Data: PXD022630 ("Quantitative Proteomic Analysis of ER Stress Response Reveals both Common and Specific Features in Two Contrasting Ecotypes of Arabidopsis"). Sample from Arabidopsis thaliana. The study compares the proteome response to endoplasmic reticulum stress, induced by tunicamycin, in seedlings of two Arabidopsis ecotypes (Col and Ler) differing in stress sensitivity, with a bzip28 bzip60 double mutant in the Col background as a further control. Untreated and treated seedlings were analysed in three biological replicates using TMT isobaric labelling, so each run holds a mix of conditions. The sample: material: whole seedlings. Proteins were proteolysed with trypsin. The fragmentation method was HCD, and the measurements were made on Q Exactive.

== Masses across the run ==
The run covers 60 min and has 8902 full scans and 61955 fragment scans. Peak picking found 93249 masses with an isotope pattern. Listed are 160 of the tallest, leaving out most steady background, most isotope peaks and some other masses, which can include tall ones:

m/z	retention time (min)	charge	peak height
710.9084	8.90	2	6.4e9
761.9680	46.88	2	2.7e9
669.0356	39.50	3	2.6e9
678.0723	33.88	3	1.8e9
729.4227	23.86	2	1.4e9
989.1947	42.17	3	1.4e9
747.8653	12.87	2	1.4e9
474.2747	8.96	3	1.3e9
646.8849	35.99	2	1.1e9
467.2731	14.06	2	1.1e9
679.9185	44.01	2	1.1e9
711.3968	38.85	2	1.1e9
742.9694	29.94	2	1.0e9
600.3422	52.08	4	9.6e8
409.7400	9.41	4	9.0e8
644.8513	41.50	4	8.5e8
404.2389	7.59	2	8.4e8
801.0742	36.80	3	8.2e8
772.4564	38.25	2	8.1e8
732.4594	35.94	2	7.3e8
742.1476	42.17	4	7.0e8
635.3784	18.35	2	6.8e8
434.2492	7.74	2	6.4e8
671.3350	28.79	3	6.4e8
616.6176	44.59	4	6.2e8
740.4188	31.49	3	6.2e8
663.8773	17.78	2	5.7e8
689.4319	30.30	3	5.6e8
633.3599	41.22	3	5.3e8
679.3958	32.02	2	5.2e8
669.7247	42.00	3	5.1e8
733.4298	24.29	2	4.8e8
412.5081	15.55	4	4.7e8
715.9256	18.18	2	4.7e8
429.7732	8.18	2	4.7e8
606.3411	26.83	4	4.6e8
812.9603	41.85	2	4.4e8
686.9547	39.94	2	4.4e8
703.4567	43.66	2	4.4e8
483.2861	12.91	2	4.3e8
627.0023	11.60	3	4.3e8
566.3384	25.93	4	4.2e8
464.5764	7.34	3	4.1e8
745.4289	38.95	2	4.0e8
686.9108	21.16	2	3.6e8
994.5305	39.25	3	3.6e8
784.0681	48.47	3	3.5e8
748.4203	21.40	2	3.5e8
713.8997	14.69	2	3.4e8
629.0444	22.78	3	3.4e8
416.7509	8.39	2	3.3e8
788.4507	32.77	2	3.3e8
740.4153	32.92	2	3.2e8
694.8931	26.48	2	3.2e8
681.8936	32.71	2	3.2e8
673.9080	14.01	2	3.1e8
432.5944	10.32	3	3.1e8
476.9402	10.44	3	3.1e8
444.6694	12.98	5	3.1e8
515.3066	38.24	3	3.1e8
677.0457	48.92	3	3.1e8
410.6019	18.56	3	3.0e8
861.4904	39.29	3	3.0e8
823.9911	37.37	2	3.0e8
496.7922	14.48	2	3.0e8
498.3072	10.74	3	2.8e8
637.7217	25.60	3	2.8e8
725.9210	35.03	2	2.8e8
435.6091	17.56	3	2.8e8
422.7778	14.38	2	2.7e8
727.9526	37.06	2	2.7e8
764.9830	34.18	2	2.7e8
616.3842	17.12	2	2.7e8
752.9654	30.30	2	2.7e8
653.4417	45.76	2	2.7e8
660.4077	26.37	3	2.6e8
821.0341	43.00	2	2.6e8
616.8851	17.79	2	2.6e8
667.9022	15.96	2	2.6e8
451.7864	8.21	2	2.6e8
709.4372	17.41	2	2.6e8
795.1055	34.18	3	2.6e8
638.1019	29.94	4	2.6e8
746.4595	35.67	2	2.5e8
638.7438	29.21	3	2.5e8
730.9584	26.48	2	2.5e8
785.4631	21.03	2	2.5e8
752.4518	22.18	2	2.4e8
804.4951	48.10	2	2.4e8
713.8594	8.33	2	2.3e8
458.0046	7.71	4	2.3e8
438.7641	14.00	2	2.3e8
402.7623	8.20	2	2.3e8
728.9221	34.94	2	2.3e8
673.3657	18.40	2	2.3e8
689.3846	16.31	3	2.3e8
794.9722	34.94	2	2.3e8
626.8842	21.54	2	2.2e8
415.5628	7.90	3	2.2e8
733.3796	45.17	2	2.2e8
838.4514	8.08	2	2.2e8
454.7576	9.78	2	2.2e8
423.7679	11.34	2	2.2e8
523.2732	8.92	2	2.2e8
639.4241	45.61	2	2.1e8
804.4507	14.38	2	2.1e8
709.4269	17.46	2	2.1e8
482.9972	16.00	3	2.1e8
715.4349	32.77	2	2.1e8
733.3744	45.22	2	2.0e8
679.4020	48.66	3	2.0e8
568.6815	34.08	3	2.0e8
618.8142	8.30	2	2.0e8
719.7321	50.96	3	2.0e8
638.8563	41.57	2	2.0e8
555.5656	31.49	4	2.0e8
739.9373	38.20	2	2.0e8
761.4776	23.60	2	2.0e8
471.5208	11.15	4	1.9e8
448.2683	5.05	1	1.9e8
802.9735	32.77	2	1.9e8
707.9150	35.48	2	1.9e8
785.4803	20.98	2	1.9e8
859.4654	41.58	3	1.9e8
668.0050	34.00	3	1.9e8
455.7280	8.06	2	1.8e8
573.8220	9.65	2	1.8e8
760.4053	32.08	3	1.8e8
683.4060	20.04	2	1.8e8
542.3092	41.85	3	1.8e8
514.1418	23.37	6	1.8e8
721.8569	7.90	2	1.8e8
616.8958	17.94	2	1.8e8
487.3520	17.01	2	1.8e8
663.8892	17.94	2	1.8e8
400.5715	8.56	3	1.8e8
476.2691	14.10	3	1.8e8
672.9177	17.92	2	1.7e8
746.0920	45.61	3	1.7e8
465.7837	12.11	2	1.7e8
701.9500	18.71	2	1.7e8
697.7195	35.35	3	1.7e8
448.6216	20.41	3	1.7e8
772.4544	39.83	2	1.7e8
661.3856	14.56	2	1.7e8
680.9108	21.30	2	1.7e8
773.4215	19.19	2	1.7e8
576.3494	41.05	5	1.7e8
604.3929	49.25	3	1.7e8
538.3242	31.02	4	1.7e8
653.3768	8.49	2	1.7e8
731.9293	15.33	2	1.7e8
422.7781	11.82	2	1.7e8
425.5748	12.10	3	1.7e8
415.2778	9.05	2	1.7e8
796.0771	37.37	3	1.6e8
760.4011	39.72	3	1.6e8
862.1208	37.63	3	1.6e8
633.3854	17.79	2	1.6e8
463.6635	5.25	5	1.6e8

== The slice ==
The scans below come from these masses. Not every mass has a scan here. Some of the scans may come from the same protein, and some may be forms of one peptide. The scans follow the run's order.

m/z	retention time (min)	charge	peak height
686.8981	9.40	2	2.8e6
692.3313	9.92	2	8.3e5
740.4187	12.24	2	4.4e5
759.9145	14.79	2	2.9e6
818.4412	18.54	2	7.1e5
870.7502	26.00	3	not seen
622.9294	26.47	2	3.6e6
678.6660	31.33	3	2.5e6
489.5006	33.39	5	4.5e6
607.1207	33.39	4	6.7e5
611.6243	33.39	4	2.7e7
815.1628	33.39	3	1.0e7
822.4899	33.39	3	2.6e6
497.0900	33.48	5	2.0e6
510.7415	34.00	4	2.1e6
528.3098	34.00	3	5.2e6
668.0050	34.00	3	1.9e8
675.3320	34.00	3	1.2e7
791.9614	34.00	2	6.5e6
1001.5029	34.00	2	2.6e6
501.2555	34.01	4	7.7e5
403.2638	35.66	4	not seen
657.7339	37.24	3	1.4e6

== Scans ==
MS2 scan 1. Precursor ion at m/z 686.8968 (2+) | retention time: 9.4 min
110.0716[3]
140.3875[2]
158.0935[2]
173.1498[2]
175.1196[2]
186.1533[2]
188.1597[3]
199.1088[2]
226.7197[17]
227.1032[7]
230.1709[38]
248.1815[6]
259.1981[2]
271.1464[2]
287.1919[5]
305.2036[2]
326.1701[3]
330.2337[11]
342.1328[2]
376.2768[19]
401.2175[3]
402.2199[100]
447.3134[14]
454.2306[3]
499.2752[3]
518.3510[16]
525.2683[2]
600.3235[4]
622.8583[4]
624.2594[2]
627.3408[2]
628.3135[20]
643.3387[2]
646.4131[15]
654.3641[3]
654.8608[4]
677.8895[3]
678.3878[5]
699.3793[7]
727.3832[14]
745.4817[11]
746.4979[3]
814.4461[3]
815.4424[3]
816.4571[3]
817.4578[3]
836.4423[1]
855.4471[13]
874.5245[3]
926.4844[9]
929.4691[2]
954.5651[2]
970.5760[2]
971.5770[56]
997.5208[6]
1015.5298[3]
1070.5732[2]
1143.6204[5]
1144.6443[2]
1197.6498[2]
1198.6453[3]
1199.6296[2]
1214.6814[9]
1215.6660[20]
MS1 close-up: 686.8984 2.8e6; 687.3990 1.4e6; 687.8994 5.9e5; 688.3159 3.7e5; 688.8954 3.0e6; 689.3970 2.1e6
Best hit: [TMT6plex]-GDPEVQAAK[TMT6plex]
Probability: 0.90
From: Protein CONSERVED ONLY IN THE GREEN LINEAGE 160, chloroplastic (CGL160, O82279)
Explained peaks: 376.2768: y1, 447.3134: y2, 518.3510: y3, 646.4131: y4, 745.4817: y5, 874.5245: y6, 971.5770: y7, 287.1919: b1, 402.2199: b2, 499.2752: b3, 628.3135: b4, 727.3832: b5, 855.4471: b6, 926.4844: b7, 997.5208: b8, 259.1981: a1, 600.3235: a4, 677.8895: prec-H2O²⁺, 678.3878: prec-NH3²⁺, 199.1088: internal PE-CO, 227.1032: internal PE, 271.1464: internal QAA, 326.1701: internal PEV, 342.1328: internal DPE, 454.2306: internal PEVQ, 525.2683: internal PEVQA, 230.1709: whole tag, 746.4979: y5 isotope

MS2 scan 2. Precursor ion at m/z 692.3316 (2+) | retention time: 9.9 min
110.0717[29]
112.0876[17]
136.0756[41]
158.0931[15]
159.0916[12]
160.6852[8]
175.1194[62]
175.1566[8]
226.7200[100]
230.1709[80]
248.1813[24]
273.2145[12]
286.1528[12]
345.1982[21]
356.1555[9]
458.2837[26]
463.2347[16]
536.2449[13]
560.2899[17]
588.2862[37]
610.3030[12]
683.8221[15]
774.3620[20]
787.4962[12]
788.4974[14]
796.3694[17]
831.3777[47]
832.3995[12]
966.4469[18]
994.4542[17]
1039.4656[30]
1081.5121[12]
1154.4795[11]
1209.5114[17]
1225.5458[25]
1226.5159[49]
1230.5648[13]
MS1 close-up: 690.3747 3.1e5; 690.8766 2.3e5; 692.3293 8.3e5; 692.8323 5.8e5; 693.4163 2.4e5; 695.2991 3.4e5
Best hit: [TMT6plex]-DNEWGYSQR
Probability: 0.90
From: Glyceraldehyde-3-phosphate dehydrogenase GAPB, chloroplastic (GAPB, P25857) (or a close relative)
Explained peaks: 175.1194: y1, 610.3030: y5, 796.3694: y6, 1039.4656: y8, 345.1982: b1, 588.2862: b3, 774.3620: b4, 831.3777: b5, 994.4542: b6, 1209.5114: b8, 158.0931: y1-NH3, 286.1528: y2-NH3, 536.2449: y4-NH3, 560.2899: a3, 966.4469: a6, 683.8221: prec-NH3²⁺, 112.0876: Imm-R-NH3, 136.0756: Imm-Y, 159.0916: Imm-W, 230.1709: whole tag

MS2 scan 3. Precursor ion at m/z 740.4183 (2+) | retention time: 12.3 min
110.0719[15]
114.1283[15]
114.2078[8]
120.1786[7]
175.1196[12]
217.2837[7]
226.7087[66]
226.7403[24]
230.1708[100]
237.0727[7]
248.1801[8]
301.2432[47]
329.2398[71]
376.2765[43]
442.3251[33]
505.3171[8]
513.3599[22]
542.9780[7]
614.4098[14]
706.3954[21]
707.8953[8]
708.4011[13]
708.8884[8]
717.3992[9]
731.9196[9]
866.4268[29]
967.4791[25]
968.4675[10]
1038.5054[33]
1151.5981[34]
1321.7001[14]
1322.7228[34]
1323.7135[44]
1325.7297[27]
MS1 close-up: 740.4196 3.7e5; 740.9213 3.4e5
Best hit: [TMT6plex]-VIATC[Carbamidomethyl]GGSEK[TMT6plex]
Probability: 0.90
From: NQR (AXX17_At1g43850, A0A178W512)
Explained peaks: 376.2765: y1, 505.3171: y2, 706.3954: y5, 866.4268: y6, 967.4791: y7, 1038.5054: y8, 1151.5981: y9, 329.2398: b1, 442.3251: b2, 513.3599: b3, 614.4098: b4, 301.2432: a1, 230.1708: whole tag, 968.4675: y7 isotope

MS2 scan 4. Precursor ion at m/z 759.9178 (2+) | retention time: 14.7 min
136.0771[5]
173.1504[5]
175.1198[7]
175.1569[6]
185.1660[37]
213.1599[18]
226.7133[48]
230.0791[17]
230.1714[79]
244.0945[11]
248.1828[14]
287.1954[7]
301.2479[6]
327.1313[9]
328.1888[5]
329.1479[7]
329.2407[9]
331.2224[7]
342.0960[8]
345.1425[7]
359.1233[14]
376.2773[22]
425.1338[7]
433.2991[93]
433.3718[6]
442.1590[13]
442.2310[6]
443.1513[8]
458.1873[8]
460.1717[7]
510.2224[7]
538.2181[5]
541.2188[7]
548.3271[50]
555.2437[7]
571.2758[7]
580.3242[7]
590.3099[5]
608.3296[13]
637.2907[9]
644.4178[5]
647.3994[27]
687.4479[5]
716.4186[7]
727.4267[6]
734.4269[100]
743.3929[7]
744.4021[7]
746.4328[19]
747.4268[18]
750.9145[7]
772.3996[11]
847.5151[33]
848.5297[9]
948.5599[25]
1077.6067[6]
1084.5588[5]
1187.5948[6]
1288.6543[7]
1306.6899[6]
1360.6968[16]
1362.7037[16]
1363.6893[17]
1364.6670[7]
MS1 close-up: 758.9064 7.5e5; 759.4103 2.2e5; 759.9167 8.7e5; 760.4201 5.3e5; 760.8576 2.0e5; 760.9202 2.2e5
Best hit: IVDNETISVDGK[TMT6plex]
Probability: 0.90
From: Glyceraldehyde-3-phosphate dehydrogenase GAPB, chloroplastic (GAPB, P25857)
Explained peaks: 376.2773: y1, 433.2991: y2, 548.3271: y3, 647.3994: y4, 734.4269: y5, 847.5151: y6, 948.5599: y7, 1077.6067: y8, 1306.6899: y10, 213.1599: b2, 328.1888: b3, 442.2310: b4, 571.2758: b5, 716.4186: y5-H2O, 1288.6543: y10-H2O, 185.1660: a2, 750.9145: prec-H2O²⁺, 230.0791: internal DN, 244.0945: internal NE, 327.1313: internal NET-H2O, 329.1479: internal VDN, 345.1425: internal NET, 359.1233: internal DNE, 458.1873: internal VDNE, 460.1717: internal DNET, 230.1714: whole tag, 848.5297: y6 isotope

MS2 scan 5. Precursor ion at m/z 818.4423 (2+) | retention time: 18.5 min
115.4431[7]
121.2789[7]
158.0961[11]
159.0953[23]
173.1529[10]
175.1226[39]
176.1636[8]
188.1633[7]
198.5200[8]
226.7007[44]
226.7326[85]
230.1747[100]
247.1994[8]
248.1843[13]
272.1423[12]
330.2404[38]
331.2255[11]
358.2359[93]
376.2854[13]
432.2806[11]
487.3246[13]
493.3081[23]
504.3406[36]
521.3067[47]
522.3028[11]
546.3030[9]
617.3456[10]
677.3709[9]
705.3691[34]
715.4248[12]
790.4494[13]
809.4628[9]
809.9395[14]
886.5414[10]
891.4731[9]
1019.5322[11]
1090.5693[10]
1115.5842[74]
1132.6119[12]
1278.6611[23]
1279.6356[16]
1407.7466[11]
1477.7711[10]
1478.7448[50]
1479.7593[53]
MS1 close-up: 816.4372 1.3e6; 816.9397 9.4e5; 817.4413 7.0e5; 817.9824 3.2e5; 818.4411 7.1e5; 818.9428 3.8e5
Best hit: [TMT6plex]-QYPSWQAVSANR
Probability: 0.99
From: Survival protein SurE-like phosphatase/nucleotidase domain-containing protein (At1g72880, A0A178WAH4)
Explained peaks: 175.1226: y1, 546.3030: y5, 617.3456: y6, 1115.5842: y10, 1278.6611: y11, 358.2359: b1, 521.3067: b2, 891.4731: b5, 1019.5322: b6, 1090.5693: b7, 158.0961: y1-NH3, 272.1423: y2-NH3, 330.2404: a1, 493.3081: a2, 809.9395: prec-NH3²⁺, 159.0953: Imm-W, 230.1747: whole tag, 522.3028: b2 isotope

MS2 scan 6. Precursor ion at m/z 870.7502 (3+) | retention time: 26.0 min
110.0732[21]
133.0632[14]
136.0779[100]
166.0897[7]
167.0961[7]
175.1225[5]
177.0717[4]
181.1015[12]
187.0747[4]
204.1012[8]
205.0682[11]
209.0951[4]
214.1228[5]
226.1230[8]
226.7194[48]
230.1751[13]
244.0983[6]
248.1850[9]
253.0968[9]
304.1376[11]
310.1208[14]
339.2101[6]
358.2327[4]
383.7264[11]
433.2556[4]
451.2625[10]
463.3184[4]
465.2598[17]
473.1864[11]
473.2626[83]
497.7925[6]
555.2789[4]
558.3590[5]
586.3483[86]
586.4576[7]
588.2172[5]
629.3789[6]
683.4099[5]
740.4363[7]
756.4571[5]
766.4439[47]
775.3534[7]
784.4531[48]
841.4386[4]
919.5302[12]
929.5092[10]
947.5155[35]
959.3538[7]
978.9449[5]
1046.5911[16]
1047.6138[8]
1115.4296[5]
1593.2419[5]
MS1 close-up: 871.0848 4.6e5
Best hit: [TMT6plex]-GADIPTYVM[Oxidation]GVNEQDYGHDVAN
Probability: 0.90
From: Glyceraldehyde-3-phosphate dehydrogenase GAPB, chloroplastic (GAPB, P25857)
Explained peaks: 133.0632: y1, 204.1012: y2, 775.3534: y7, 358.2327: b2, 473.2626: b3, 586.3483: b4, 683.4099: b5, 784.4531: b6, 947.5155: b7, 1046.5911: b8, 187.0747: y2-NH3, 766.4439: b6-H2O, 929.5092: b7-H2O, 558.3590: a4, 756.4571: a6, 919.5302: a7, 177.0717: internal M[Oxidation]G-CO, 205.0682: internal M[Oxidation]G, 214.1228: internal VN, 244.0983: internal NE, 253.0968: internal HD, 304.1376: internal VM[Oxidation]G, 310.1208: internal GHD, 473.1864: internal DYGH, 110.0732: Imm-H, 136.0779: Imm-Y, 230.1751: whole tag

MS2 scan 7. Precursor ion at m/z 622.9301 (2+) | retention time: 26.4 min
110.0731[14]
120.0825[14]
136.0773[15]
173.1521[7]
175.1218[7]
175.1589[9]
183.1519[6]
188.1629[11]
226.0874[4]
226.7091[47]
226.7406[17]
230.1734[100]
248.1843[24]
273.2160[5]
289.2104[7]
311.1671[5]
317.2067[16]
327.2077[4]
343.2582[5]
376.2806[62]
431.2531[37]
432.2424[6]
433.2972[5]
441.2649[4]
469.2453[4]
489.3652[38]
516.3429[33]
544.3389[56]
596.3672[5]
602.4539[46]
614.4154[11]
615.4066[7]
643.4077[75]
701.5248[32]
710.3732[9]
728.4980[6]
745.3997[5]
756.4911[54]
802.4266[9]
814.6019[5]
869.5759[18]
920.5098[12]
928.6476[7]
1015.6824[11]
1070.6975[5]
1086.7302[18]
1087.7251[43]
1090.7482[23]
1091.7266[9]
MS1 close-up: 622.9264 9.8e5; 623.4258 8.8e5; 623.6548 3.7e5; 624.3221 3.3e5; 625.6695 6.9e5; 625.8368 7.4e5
Best hit: [TMT6plex]-SNLVLLK[TMT6plex]
Probability: 0.90
Next best: [TMT6plex]-SNIVIIK[TMT6plex] - 0.10
The I/L forms fit the peaks equally well.
From: hypothetical protein (AT9943_LOCUS20668, A0A7G2FIR3)
Explained peaks (best match): 376.2806: y1, 489.3652: y2, 602.4539: y3, 701.5248: y4, 814.6019: y5, 928.6476: y6, 317.2067: b1, 431.2531: b2, 544.3389: b3, 643.4077: b4, 756.4911: b5, 869.5759: b6, 289.2104: a1, 516.3429: a3, 615.4066: a4, 728.4980: a5, 614.4154: prec-NH3²⁺, 327.2077: internal NLV, 230.1734: whole tag

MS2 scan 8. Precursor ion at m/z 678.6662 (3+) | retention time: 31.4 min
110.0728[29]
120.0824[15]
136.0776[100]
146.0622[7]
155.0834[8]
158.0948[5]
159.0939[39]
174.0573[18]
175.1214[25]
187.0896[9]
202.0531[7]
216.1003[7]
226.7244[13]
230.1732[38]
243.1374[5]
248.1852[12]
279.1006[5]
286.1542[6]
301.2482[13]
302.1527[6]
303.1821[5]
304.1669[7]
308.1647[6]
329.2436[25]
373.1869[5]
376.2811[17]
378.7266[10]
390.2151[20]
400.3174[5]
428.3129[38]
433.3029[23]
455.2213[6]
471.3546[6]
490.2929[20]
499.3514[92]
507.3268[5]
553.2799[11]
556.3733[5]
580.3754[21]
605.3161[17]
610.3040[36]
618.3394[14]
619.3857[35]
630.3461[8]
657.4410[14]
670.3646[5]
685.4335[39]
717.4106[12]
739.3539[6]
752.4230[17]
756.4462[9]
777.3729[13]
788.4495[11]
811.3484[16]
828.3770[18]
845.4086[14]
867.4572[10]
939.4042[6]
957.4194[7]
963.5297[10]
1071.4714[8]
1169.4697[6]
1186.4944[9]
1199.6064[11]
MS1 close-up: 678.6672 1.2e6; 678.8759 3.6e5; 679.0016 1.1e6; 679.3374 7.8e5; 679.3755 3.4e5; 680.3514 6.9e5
Best hit: [TMT6plex]-VVAWYDNEW[Dioxidation]GYSQR
Probability: 0.90
From: Glyceraldehyde-3-phosphate dehydrogenase GAPB, chloroplastic (GAPB, P25857)
Explained peaks: 175.1214: y1, 303.1821: y2, 390.2151: y3, 553.2799: y4, 610.3040: y5, 828.3770: y6, 957.4194: y7, 1071.4714: y8, 1186.4944: y9, 329.2436: b1, 428.3129: b2, 499.3514: b3, 685.4335: b4, 963.5297: b6, 158.0948: y1-NH3, 286.1542: y2-NH3, 373.1869: y3-NH3, 811.3484: y6-NH3, 939.4042: y7-H2O, 1169.4697: y9-NH3, 301.2482: a1, 400.3174: a2, 471.3546: a3, 657.4410: a4, 216.1003: internal SQ, 279.1006: internal YD, 136.0776: Imm-Y, 159.0939: Imm-W, 230.1732: whole tag

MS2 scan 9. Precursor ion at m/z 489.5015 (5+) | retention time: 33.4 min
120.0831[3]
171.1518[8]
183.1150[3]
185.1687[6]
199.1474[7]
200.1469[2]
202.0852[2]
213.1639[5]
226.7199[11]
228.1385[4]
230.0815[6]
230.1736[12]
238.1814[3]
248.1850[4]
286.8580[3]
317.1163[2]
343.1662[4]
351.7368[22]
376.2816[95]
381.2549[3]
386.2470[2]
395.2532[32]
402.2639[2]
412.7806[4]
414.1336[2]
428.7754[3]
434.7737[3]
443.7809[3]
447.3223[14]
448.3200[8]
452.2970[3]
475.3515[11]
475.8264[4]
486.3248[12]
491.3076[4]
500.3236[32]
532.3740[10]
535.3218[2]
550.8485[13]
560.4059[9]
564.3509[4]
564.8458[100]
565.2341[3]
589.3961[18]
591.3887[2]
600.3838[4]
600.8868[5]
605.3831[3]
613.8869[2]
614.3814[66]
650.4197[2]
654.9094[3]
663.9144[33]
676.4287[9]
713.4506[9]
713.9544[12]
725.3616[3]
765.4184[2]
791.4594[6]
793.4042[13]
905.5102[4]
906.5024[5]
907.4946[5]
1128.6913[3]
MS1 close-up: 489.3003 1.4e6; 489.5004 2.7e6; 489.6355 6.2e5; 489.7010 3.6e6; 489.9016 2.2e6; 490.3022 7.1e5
Best hit: [TMT6plex]-K[TMT6plex]DSPLEVVVLNDSGGVK[TMT6plex]
Probability: 0.99
From: Glyceraldehyde-3-phosphate dehydrogenase GAPB, chloroplastic (GAPB, P25857)
Explained peaks: 376.2816: y1, 475.3515: y2, 238.1814: y2²⁺, 532.3740: y3, 589.3961: y4, 676.4287: y5, 791.4594: y6, 905.5102: y7, 351.7368: b2²⁺, 395.2532: b3²⁺, 443.7809: b4²⁺, 500.3236: b5²⁺, 1128.6913: b6, 564.8458: b6²⁺, 614.3814: b7²⁺, 663.9144: b8²⁺, 713.4506: b9²⁺, 386.2470: b3-H2O²⁺, 434.7737: b4-H2O²⁺, 654.9094: b8-H2O²⁺, 171.1518: internal VV-CO, 185.1687: internal VL-CO, 199.1474: internal VV, 200.1469: internal LN-CO, 202.0852: internal SGG, 213.1639: internal VL, 228.1385: internal LN, 230.0815: internal ND, 317.1163: internal NDS, 343.1662: internal LND, 230.1736: whole tag, 713.9544: b9²⁺ isotope

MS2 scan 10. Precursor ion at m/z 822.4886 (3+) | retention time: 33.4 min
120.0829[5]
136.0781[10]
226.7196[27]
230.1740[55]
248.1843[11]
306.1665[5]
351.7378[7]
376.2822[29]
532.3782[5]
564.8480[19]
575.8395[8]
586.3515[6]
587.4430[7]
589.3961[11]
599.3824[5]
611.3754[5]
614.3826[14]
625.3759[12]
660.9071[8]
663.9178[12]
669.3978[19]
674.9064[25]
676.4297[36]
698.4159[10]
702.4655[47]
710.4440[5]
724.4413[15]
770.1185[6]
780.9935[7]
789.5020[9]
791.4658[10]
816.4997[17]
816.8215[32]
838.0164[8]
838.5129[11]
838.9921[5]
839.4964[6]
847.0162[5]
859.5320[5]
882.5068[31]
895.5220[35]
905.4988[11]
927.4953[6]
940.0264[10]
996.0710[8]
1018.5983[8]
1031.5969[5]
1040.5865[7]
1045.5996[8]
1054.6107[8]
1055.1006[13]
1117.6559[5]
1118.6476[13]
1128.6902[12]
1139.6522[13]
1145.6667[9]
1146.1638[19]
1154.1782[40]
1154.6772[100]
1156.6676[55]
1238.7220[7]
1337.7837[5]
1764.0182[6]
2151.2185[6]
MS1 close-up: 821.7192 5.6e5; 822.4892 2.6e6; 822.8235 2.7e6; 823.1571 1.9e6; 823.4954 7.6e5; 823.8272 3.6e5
Best hit: no confident match

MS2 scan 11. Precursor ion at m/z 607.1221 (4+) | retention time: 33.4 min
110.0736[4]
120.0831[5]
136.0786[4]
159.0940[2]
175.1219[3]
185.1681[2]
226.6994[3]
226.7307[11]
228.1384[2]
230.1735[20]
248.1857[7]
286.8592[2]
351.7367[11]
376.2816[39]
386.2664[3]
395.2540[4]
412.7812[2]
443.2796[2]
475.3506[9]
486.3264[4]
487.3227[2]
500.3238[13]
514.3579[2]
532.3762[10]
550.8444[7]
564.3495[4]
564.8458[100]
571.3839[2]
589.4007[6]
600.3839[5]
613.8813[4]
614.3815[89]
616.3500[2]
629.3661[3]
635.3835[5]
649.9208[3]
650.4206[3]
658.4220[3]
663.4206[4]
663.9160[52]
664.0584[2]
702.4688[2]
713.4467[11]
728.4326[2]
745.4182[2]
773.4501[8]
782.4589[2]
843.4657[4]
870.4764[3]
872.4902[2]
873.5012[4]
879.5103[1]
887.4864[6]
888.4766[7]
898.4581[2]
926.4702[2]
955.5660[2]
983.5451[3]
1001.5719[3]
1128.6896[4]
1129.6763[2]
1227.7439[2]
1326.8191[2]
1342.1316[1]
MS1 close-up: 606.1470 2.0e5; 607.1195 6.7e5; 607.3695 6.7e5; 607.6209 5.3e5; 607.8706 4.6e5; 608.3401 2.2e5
Compared with scan 9, this peptide measures about 18.01 Da lighter. Recurring here: scan 9's b6²⁺, b7²⁺, b8²⁺, b9²⁺, y1, y2, y3 and y4. Shifted by that mass: that scan's y5 to 658.4220, y6 to 773.4501, y7 to 887.4864.
Best hit: [TMT6plex]-K[TMT6plex]DSPLEVVVLNDS[Dehydrated]GGVK[TMT6plex]
Probability: 0.75
Next best: [TMT6plex]-K[TMT6plex]DSPLEVVVLND[Dehydrated]SGGVK[TMT6plex] - 0.15
The peaks do not settle the modification site.
From: Glyceraldehyde-3-phosphate dehydrogenase GAPB, chloroplastic (GAPB, P25857)
Explained peaks (best match): 376.2816: y1, 475.3506: y2, 532.3762: y3, 589.4007: y4, 658.4220: y5, 773.4501: y6, 887.4864: y7, 702.4688: b2, 351.7367: b2²⁺, 395.2540: b3²⁺, 500.3238: b5²⁺, 1128.6896: b6, 564.8458: b6²⁺, 1227.7439: b7, 614.3815: b7²⁺, 1326.8191: b8, 663.9160: b8²⁺, 713.4467: b9²⁺, 514.3579: y3-H2O, 571.3839: y4-H2O, 870.4764: y7-NH3, 983.5451: y8-NH3, 228.1384: internal LN, 230.1735: whole tag, 1129.6763: b6 isotope

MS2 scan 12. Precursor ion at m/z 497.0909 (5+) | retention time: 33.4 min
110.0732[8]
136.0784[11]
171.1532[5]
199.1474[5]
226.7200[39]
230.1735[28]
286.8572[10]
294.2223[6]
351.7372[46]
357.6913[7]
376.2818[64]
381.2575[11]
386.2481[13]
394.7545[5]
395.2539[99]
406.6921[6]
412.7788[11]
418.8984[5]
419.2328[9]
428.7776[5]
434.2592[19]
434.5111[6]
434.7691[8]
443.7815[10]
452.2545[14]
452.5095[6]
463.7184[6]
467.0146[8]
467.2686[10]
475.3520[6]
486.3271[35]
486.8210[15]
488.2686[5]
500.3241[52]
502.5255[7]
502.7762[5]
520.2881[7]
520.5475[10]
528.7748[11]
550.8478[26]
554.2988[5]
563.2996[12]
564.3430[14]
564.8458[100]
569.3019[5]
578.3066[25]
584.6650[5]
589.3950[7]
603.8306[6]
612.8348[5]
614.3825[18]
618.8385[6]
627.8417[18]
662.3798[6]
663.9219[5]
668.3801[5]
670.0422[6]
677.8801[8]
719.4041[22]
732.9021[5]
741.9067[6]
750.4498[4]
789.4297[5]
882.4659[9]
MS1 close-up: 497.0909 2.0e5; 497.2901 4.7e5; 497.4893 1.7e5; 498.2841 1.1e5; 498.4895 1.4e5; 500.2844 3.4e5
Relative to scan 9, this peptide measures about 37.95 Da heavier. Shared peaks include scan 9's b4²⁺, b5²⁺, b6²⁺, b7²⁺, b8²⁺, y1, y2 and y4.
Best hit: [TMT6plex]-K[TMT6plex]DSPLEVVVLNDSGGVK[TMT6plex] with a calcium ion in place of two protons (+37.947 Da); the site is not settled
Probability: 0.90
From: Glyceraldehyde-3-phosphate dehydrogenase GAPB, chloroplastic (GAPB, P25857)
Explained peaks: 376.2818: y1, 475.3520: y2, 589.3950: y4, 528.7748: y8²⁺, 578.3066: y9²⁺, 627.8417: y10²⁺, 741.9067: y12²⁺, 294.2223: b1²⁺, 351.7372: b2²⁺, 395.2539: b3²⁺, 443.7815: b4²⁺, 500.3241: b5²⁺, 564.8458: b6²⁺, 614.3825: b7²⁺, 663.9219: b8²⁺, 406.6921: y6-NH3²⁺, 463.7184: y7-NH3²⁺, 569.3019: y9-H2O²⁺, 618.8385: y10-H2O²⁺, 732.9021: y12-H2O²⁺, 789.4297: y13-H2O²⁺, 386.2481: b3-H2O²⁺, 171.1532: internal VV-CO, 199.1474: internal VV, 230.1735: whole tag

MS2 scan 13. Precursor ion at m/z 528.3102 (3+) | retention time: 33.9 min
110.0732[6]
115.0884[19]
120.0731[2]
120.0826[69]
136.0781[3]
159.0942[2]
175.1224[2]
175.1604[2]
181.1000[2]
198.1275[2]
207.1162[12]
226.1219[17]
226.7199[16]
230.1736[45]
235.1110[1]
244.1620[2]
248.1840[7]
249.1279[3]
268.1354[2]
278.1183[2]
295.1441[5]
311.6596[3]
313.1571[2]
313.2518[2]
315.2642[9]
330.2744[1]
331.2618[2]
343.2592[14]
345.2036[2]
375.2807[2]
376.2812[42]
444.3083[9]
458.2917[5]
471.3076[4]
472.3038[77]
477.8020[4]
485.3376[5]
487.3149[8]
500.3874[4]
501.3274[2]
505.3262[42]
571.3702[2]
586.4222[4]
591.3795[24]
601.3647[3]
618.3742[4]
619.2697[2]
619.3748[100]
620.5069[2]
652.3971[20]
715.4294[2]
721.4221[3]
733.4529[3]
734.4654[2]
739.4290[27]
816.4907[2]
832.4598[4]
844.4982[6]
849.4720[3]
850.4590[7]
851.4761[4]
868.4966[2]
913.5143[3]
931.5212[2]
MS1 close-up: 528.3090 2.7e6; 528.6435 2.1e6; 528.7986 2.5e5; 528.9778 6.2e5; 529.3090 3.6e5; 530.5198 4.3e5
Best hit: [TMT6plex]-IEFPQSFEK[TMT6plex]
Probability: 0.99
From: NQR (AXX17_At1g43850, A0A178W512)
Explained peaks: 376.2812: y1, 505.3262: y2, 652.3971: y3, 739.4290: y4, 343.2592: b1, 472.3038: b2, 619.3748: b3, 931.5212: b6, 487.3149: y2-H2O, 244.1620: y2-H2O²⁺, 721.4221: y4-H2O, 849.4720: y5-H2O, 850.4590: y5-NH3, 601.3647: b3-H2O, 913.5143: b6-H2O, 315.2642: a1, 444.3083: a2, 591.3795: a3, 198.1275: internal PQ-CO, 207.1162: internal SF-CO, 226.1219: internal PQ, 235.1110: internal SF, 295.1441: internal PQS-H2O, 313.1571: internal PQS, 120.0826: Imm-F, 230.1736: whole tag, 851.4761: y5-NH3 isotope

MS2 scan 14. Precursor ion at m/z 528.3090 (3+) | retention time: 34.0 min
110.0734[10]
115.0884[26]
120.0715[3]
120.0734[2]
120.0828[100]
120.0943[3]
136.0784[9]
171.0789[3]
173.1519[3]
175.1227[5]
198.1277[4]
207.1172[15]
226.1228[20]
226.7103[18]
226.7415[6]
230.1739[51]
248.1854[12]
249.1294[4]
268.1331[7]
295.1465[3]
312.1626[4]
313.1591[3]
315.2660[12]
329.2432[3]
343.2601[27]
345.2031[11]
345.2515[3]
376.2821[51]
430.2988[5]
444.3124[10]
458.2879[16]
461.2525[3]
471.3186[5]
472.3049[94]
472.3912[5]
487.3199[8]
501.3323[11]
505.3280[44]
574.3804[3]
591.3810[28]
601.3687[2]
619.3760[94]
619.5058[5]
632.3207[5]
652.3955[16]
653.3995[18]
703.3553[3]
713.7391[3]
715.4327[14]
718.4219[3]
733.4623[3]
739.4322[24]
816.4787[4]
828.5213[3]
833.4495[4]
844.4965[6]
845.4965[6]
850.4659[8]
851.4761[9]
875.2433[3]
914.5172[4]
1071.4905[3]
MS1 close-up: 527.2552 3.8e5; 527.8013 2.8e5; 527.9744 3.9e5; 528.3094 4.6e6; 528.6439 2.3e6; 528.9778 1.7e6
The same precursor as scan 13 and at about the same time. Recurring here: scan 13's b1, b2, b3, y1, y2, y3 and y4.
Best hit: [TMT6plex]-IEFPQSFEK[TMT6plex]
Probability: 0.99
From: NQR (AXX17_At1g43850, A0A178W512)
Explained peaks: 376.2821: y1, 505.3280: y2, 652.3955: y3, 739.4322: y4, 343.2601: b1, 472.3049: b2, 619.3760: b3, 844.4965: b5, 487.3199: y2-H2O, 850.4659: y5-NH3, 601.3687: b3-H2O, 315.2660: a1, 444.3124: a2, 591.3810: a3, 198.1277: internal PQ-CO, 226.1228: internal PQ, 295.1465: internal PQS-H2O, 313.1591: internal PQS, 120.0828: Imm-F, 230.1739: whole tag, 845.4965: b5 isotope, 851.4761: y5-NH3 isotope

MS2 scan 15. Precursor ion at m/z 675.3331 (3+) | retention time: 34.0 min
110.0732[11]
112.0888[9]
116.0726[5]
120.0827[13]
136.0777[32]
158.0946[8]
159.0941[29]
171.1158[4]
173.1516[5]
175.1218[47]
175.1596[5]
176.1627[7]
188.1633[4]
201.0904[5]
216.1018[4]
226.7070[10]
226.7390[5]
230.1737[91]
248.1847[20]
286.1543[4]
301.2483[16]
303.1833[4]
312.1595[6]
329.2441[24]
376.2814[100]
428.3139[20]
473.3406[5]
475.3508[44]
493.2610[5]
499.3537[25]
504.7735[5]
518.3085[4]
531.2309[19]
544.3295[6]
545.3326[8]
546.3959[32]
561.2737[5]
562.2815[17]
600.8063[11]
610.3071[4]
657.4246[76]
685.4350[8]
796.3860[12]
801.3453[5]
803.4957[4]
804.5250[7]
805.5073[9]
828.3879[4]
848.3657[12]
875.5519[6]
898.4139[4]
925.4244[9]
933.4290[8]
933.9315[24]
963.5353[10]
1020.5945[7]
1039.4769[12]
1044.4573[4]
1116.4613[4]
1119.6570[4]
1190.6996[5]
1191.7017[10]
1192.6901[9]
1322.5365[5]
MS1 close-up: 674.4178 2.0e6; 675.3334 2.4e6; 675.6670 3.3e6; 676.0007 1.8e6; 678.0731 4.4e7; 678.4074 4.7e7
Relative to scan 8, the neutral mass is about 10.00 Da lighter. The peaks in common include scan 8's b1, b2, b3, b4, y1, y2 and y5.
Best hit: [TMT6plex]-VVAWYDNEWGYSQR with a sodium ion in place of a proton (+21.982 Da) (unlocalised)
Probability: 0.90
From: Glyceraldehyde-3-phosphate dehydrogenase GAPB, chloroplastic (GAPB, P25857)
Explained peaks: 175.1218: y1, 303.1833: y2, 610.3071: y5, 796.3860: y6, 925.4244: y7, 1039.4769: y8, 329.2441: b1, 428.3139: b2, 499.3537: b3, 685.4350: b4, 158.0946: y1-NH3, 286.1543: y2-NH3, 1322.5365: y10-NH3, 301.2483: a1, 112.0888: Imm-R-NH3, 136.0777: Imm-Y, 159.0941: Imm-W, 230.1737: whole tag

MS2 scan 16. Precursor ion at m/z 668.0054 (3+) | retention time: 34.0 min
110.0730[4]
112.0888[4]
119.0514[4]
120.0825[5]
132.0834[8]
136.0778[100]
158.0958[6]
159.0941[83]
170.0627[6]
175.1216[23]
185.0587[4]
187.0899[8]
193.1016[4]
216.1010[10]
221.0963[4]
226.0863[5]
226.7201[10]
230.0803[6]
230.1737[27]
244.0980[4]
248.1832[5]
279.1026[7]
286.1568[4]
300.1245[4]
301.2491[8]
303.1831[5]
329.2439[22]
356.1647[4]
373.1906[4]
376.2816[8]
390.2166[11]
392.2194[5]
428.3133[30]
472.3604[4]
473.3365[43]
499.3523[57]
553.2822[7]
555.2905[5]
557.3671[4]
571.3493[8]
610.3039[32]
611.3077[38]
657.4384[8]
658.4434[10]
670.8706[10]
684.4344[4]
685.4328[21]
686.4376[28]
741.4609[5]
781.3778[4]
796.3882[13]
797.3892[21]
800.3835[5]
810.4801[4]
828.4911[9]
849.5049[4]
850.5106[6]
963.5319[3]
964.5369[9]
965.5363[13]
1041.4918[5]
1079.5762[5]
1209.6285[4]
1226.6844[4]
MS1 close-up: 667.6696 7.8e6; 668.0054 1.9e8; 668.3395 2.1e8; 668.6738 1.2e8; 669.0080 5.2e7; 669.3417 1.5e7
Compared with scan 15, this peptide measures about 21.98 Da lighter. The peaks in common include scan 15's b1, b2, b3, b4, y1, y2, y5 and y6.
Best hit: [TMT6plex]-VVAWYDNEWGYSQR
Probability: 0.99
From: Glyceraldehyde-3-phosphate dehydrogenase GAPB, chloroplastic (GAPB, P25857)
Explained peaks: 175.1216: y1, 303.1831: y2, 390.2166: y3, 553.2822: y4, 610.3039: y5, 796.3882: y6, 329.2439: b1, 428.3133: b2, 499.3523: b3, 685.4328: b4, 963.5319: b6, 158.0958: y1-NH3, 286.1568: y2-NH3, 373.1906: y3-NH3, 301.2491: a1, 657.4384: a4, 193.1016: internal GY-CO, 216.1010: internal SQ, 221.0963: internal GY, 226.0863: internal NE-H2O, 230.0803: internal DN, 244.0980: internal NE, 279.1026: internal YD, 112.0888: Imm-R-NH3, 136.0778: Imm-Y, 159.0941: Imm-W, 230.1737: whole tag

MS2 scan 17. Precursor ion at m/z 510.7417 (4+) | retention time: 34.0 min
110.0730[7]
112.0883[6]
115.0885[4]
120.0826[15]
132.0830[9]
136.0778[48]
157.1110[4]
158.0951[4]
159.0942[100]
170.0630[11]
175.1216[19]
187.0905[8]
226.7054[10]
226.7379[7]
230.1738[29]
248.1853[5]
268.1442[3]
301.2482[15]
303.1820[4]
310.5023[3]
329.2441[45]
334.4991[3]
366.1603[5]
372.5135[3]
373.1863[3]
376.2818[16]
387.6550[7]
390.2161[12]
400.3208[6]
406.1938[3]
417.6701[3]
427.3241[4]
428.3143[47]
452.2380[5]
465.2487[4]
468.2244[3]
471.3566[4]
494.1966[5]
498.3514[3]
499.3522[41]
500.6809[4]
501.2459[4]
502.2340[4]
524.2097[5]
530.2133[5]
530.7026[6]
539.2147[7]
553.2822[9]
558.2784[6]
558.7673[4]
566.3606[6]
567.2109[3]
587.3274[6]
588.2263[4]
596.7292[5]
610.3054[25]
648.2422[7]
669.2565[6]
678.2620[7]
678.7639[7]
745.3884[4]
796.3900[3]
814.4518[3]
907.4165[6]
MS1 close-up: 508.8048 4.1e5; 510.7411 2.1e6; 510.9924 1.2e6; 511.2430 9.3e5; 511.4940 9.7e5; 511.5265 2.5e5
Against scan 16, the neutral mass is about 37.94 Da heavier. Shared peaks include that scan's b2, b3, y1, y2, y3, y4, y5 and y6.
Best hit: [TMT6plex]-VVAWYDNEWGYSQR and a calcium ion in place of two protons (+37.947 Da), position not fixed by the fragments
Probability: 0.90
From: Glyceraldehyde-3-phosphate dehydrogenase GAPB, chloroplastic (GAPB, P25857)
Explained peaks: 175.1216: y1, 303.1820: y2, 390.2161: y3, 553.2822: y4, 610.3054: y5, 796.3900: y6, 539.2147: y8²⁺, 596.7292: y9²⁺, 678.2620: y10²⁺, 329.2441: b1, 428.3143: b2, 499.3522: b3, 157.1110: y1-H2O, 158.0951: y1-NH3, 373.1863: y3-NH3, 530.2133: y8-H2O²⁺, 530.7026: y8-NH3²⁺, 669.2565: y10-H2O²⁺, 301.2482: a1, 400.3208: a2, 471.3566: a3, 112.0883: Imm-R-NH3, 136.0778: Imm-Y, 159.0942: Imm-W, 230.1738: whole tag, 678.7639: y10²⁺ isotope

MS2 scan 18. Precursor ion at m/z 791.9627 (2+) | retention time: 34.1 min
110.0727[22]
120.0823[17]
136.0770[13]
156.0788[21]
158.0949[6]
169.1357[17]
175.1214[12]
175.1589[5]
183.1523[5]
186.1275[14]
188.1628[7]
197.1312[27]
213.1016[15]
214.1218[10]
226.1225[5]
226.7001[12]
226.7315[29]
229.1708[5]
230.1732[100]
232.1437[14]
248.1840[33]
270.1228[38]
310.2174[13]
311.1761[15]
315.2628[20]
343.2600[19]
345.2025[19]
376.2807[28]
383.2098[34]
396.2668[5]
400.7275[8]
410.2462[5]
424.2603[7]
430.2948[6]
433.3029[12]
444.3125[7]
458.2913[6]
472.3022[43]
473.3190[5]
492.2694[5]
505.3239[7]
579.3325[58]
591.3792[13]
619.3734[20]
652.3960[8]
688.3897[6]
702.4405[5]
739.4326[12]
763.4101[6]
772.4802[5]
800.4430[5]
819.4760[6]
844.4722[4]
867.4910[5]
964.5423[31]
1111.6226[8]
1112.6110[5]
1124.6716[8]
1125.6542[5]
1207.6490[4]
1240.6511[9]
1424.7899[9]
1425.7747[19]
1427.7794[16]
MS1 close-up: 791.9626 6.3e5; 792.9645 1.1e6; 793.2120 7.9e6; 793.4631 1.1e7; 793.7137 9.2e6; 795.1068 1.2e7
The same neutral mass as scan 13, in a different charge state and at about the same time. Recurring here: scan 13's b1, b2, b3, y1, y2, y3 and y4.
Best hit: [TMT6plex]-IEFPQSFEK[TMT6plex]
Probability: 0.99
From: NQR (AXX17_At1g43850, A0A178W512)
Explained peaks: 376.2807: y1, 505.3239: y2, 652.3960: y3, 739.4326: y4, 867.4910: y5, 964.5423: y6, 1111.6226: y7, 1240.6511: y8, 343.2600: b1, 472.3022: b2, 619.3734: b3, 1207.6490: b8, 315.2628: a1, 444.3125: a2, 591.3792: a3, 120.0823: Imm-F, 230.1732: whole tag, 1112.6110: y7 isotope

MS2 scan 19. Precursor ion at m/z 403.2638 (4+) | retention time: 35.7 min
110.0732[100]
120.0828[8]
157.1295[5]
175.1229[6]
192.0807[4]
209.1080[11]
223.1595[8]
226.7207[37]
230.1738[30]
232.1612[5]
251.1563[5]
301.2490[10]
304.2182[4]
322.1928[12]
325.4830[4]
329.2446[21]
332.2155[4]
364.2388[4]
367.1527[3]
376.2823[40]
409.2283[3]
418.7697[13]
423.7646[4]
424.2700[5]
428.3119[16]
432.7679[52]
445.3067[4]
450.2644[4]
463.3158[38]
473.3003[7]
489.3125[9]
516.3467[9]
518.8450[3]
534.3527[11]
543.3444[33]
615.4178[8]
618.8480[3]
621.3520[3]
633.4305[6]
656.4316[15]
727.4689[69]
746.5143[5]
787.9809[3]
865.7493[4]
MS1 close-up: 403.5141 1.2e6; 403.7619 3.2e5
Best hit: [TMT6plex]-VVDLAHLVASK[TMT6plex]
Probability: 0.99
From: Glyceraldehyde-3-phosphate dehydrogenase GAPB, chloroplastic (GAPB, P25857)
Explained peaks: 376.2823: y1, 463.3158: y2, 232.1612: y2²⁺, 534.3527: y3, 633.4305: y4, 746.5143: y5, 329.2446: b1, 428.3119: b2, 543.3444: b3, 656.4316: b4, 727.4689: b5, 432.7679: b6²⁺, 489.3125: b7²⁺, 445.3067: y2-H2O, 223.1595: y2-H2O²⁺, 516.3467: y3-H2O, 615.4178: y4-H2O, 423.7646: b6-H2O²⁺, 301.2490: a1, 209.1080: internal AH, 251.1563: internal HL, 322.1928: internal LAH, 110.0732: Imm-H, 230.1738: whole tag

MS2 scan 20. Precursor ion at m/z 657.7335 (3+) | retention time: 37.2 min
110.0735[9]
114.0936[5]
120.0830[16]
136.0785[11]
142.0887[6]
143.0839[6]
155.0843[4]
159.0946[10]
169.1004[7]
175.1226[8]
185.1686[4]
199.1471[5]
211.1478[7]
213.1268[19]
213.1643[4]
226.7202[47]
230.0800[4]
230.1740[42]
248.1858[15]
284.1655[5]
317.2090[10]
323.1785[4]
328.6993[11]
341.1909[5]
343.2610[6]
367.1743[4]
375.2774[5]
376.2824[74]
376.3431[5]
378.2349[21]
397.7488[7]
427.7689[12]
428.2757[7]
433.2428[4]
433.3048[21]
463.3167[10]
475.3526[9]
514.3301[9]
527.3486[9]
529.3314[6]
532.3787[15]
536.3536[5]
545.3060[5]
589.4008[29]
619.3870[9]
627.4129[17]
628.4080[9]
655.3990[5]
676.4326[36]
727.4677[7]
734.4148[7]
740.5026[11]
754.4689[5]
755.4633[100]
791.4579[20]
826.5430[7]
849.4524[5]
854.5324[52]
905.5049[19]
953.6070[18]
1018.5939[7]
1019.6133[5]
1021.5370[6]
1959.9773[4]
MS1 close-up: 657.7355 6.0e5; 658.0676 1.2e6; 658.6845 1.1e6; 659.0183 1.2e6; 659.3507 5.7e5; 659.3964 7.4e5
Compared with scan 9, this peptide measures about 472.29 Da lighter. The peaks in common include scan 9's y1, y2, y3, y4, y5, y6 and y7.
Best hit: [TMT6plex]-SPLEVVVLNDSGGVK[TMT6plex]
Probability: 0.99
From: Glyceraldehyde-3-phosphate dehydrogenase GAPB, chloroplastic (GAPB, P25857)
Explained peaks: 376.2824: y1, 475.3526: y2, 532.3787: y3, 589.4008: y4, 676.4326: y5, 791.4579: y6, 905.5049: y7, 1018.5939: y8, 317.2090: b1, 527.3486: b3, 755.4633: b5, 854.5324: b6, 953.6070: b7, 727.4677: a5, 826.5430: a6, 185.1686: internal VL-CO, 199.1471: internal VV, 211.1478: internal PL, 213.1643: internal VL, 230.0800: internal ND, 230.1740: whole tag, 1019.6133: y8 isotope

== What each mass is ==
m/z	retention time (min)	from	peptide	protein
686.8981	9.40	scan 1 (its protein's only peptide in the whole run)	[TMT6plex]-GDPEVQAAK[TMT6plex]	CGL160 (rests on one peptide)
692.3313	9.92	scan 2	[TMT6plex]-DNEWGYSQR	GAPB (or a close relative)
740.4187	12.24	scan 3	[TMT6plex]-VIATC[Carbamidomethyl]GGSEK[TMT6plex]	NQR (A0A178W512)
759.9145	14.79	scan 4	IVDNETISVDGK[TMT6plex]	GAPB
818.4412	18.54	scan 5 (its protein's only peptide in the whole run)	[TMT6plex]-QYPSWQAVSANR	Survival protein SurE-like phosphatase/nucleotidase domain-containing protein (A0A178WAH4) (rests on one peptide)
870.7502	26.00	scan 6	[TMT6plex]-GADIPTYVM[Oxidation]GVNEQDYGHDVAN	GAPB
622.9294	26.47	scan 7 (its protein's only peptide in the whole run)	[TMT6plex]-SNLVLLK[TMT6plex]	hypothetical protein (A0A7G2FIR3) (rests on one peptide)
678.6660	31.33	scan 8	[TMT6plex]-VVAWYDNEW[Dioxidation]GYSQR	GAPB
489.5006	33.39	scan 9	[TMT6plex]-K[TMT6plex]DSPLEVVVLNDSGGVK[TMT6plex]	GAPB
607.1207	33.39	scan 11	[TMT6plex]-K[TMT6plex]DSPLEVVVLNDS[Dehydrated]GGVK[TMT6plex] (site uncertain)	GAPB
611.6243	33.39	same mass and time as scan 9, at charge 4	[TMT6plex]-K[TMT6plex]DSPLEVVVLNDSGGVK[TMT6plex]	GAPB
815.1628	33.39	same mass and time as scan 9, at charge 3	[TMT6plex]-K[TMT6plex]DSPLEVVVLNDSGGVK[TMT6plex]	GAPB
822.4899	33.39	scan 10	unassigned	-
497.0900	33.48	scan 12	[TMT6plex]-K[TMT6plex]DSPLEVVVLNDSGGVK[TMT6plex] with a calcium ion in place of two protons (+37.947 Da) (unlocalised)	GAPB
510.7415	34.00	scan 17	[TMT6plex]-VVAWYDNEWGYSQR + a calcium ion in place of two protons (+37.947 Da) (site open)	GAPB
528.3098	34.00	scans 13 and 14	[TMT6plex]-IEFPQSFEK[TMT6plex]	NQR (A0A178W512)
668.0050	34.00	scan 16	[TMT6plex]-VVAWYDNEWGYSQR	GAPB
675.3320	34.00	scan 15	[TMT6plex]-VVAWYDNEWGYSQR with a sodium ion in place of a proton (+21.982 Da); the site is not settled	GAPB
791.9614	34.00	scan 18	[TMT6plex]-IEFPQSFEK[TMT6plex]	NQR (A0A178W512)
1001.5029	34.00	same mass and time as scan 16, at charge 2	[TMT6plex]-VVAWYDNEWGYSQR	GAPB
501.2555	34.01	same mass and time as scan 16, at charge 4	[TMT6plex]-VVAWYDNEWGYSQR	GAPB
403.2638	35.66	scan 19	[TMT6plex]-VVDLAHLVASK[TMT6plex]	GAPB
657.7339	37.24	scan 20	[TMT6plex]-SPLEVVVLNDSGGVK[TMT6plex]	GAPB

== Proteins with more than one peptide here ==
- Scans 2, 4, 6, 8, 9, 11, 12, 15, 16, 17, 19 and 20: 7 peptides of Glyceraldehyde-3-phosphate dehydrogenase GAPB, chloroplastic (GAPB, P25857). These scans cover residues 104-120, 141-152, 207-228 and 393-417 of its 447 residues. 1 of the peptides could also come from a close relative.
- Scans 3, 13, 14 and 18: 2 peptides of NQR (AXX17_At1g43850, A0A178W512). These scans cover residues 281-289 and 455-464 of its 629 residues.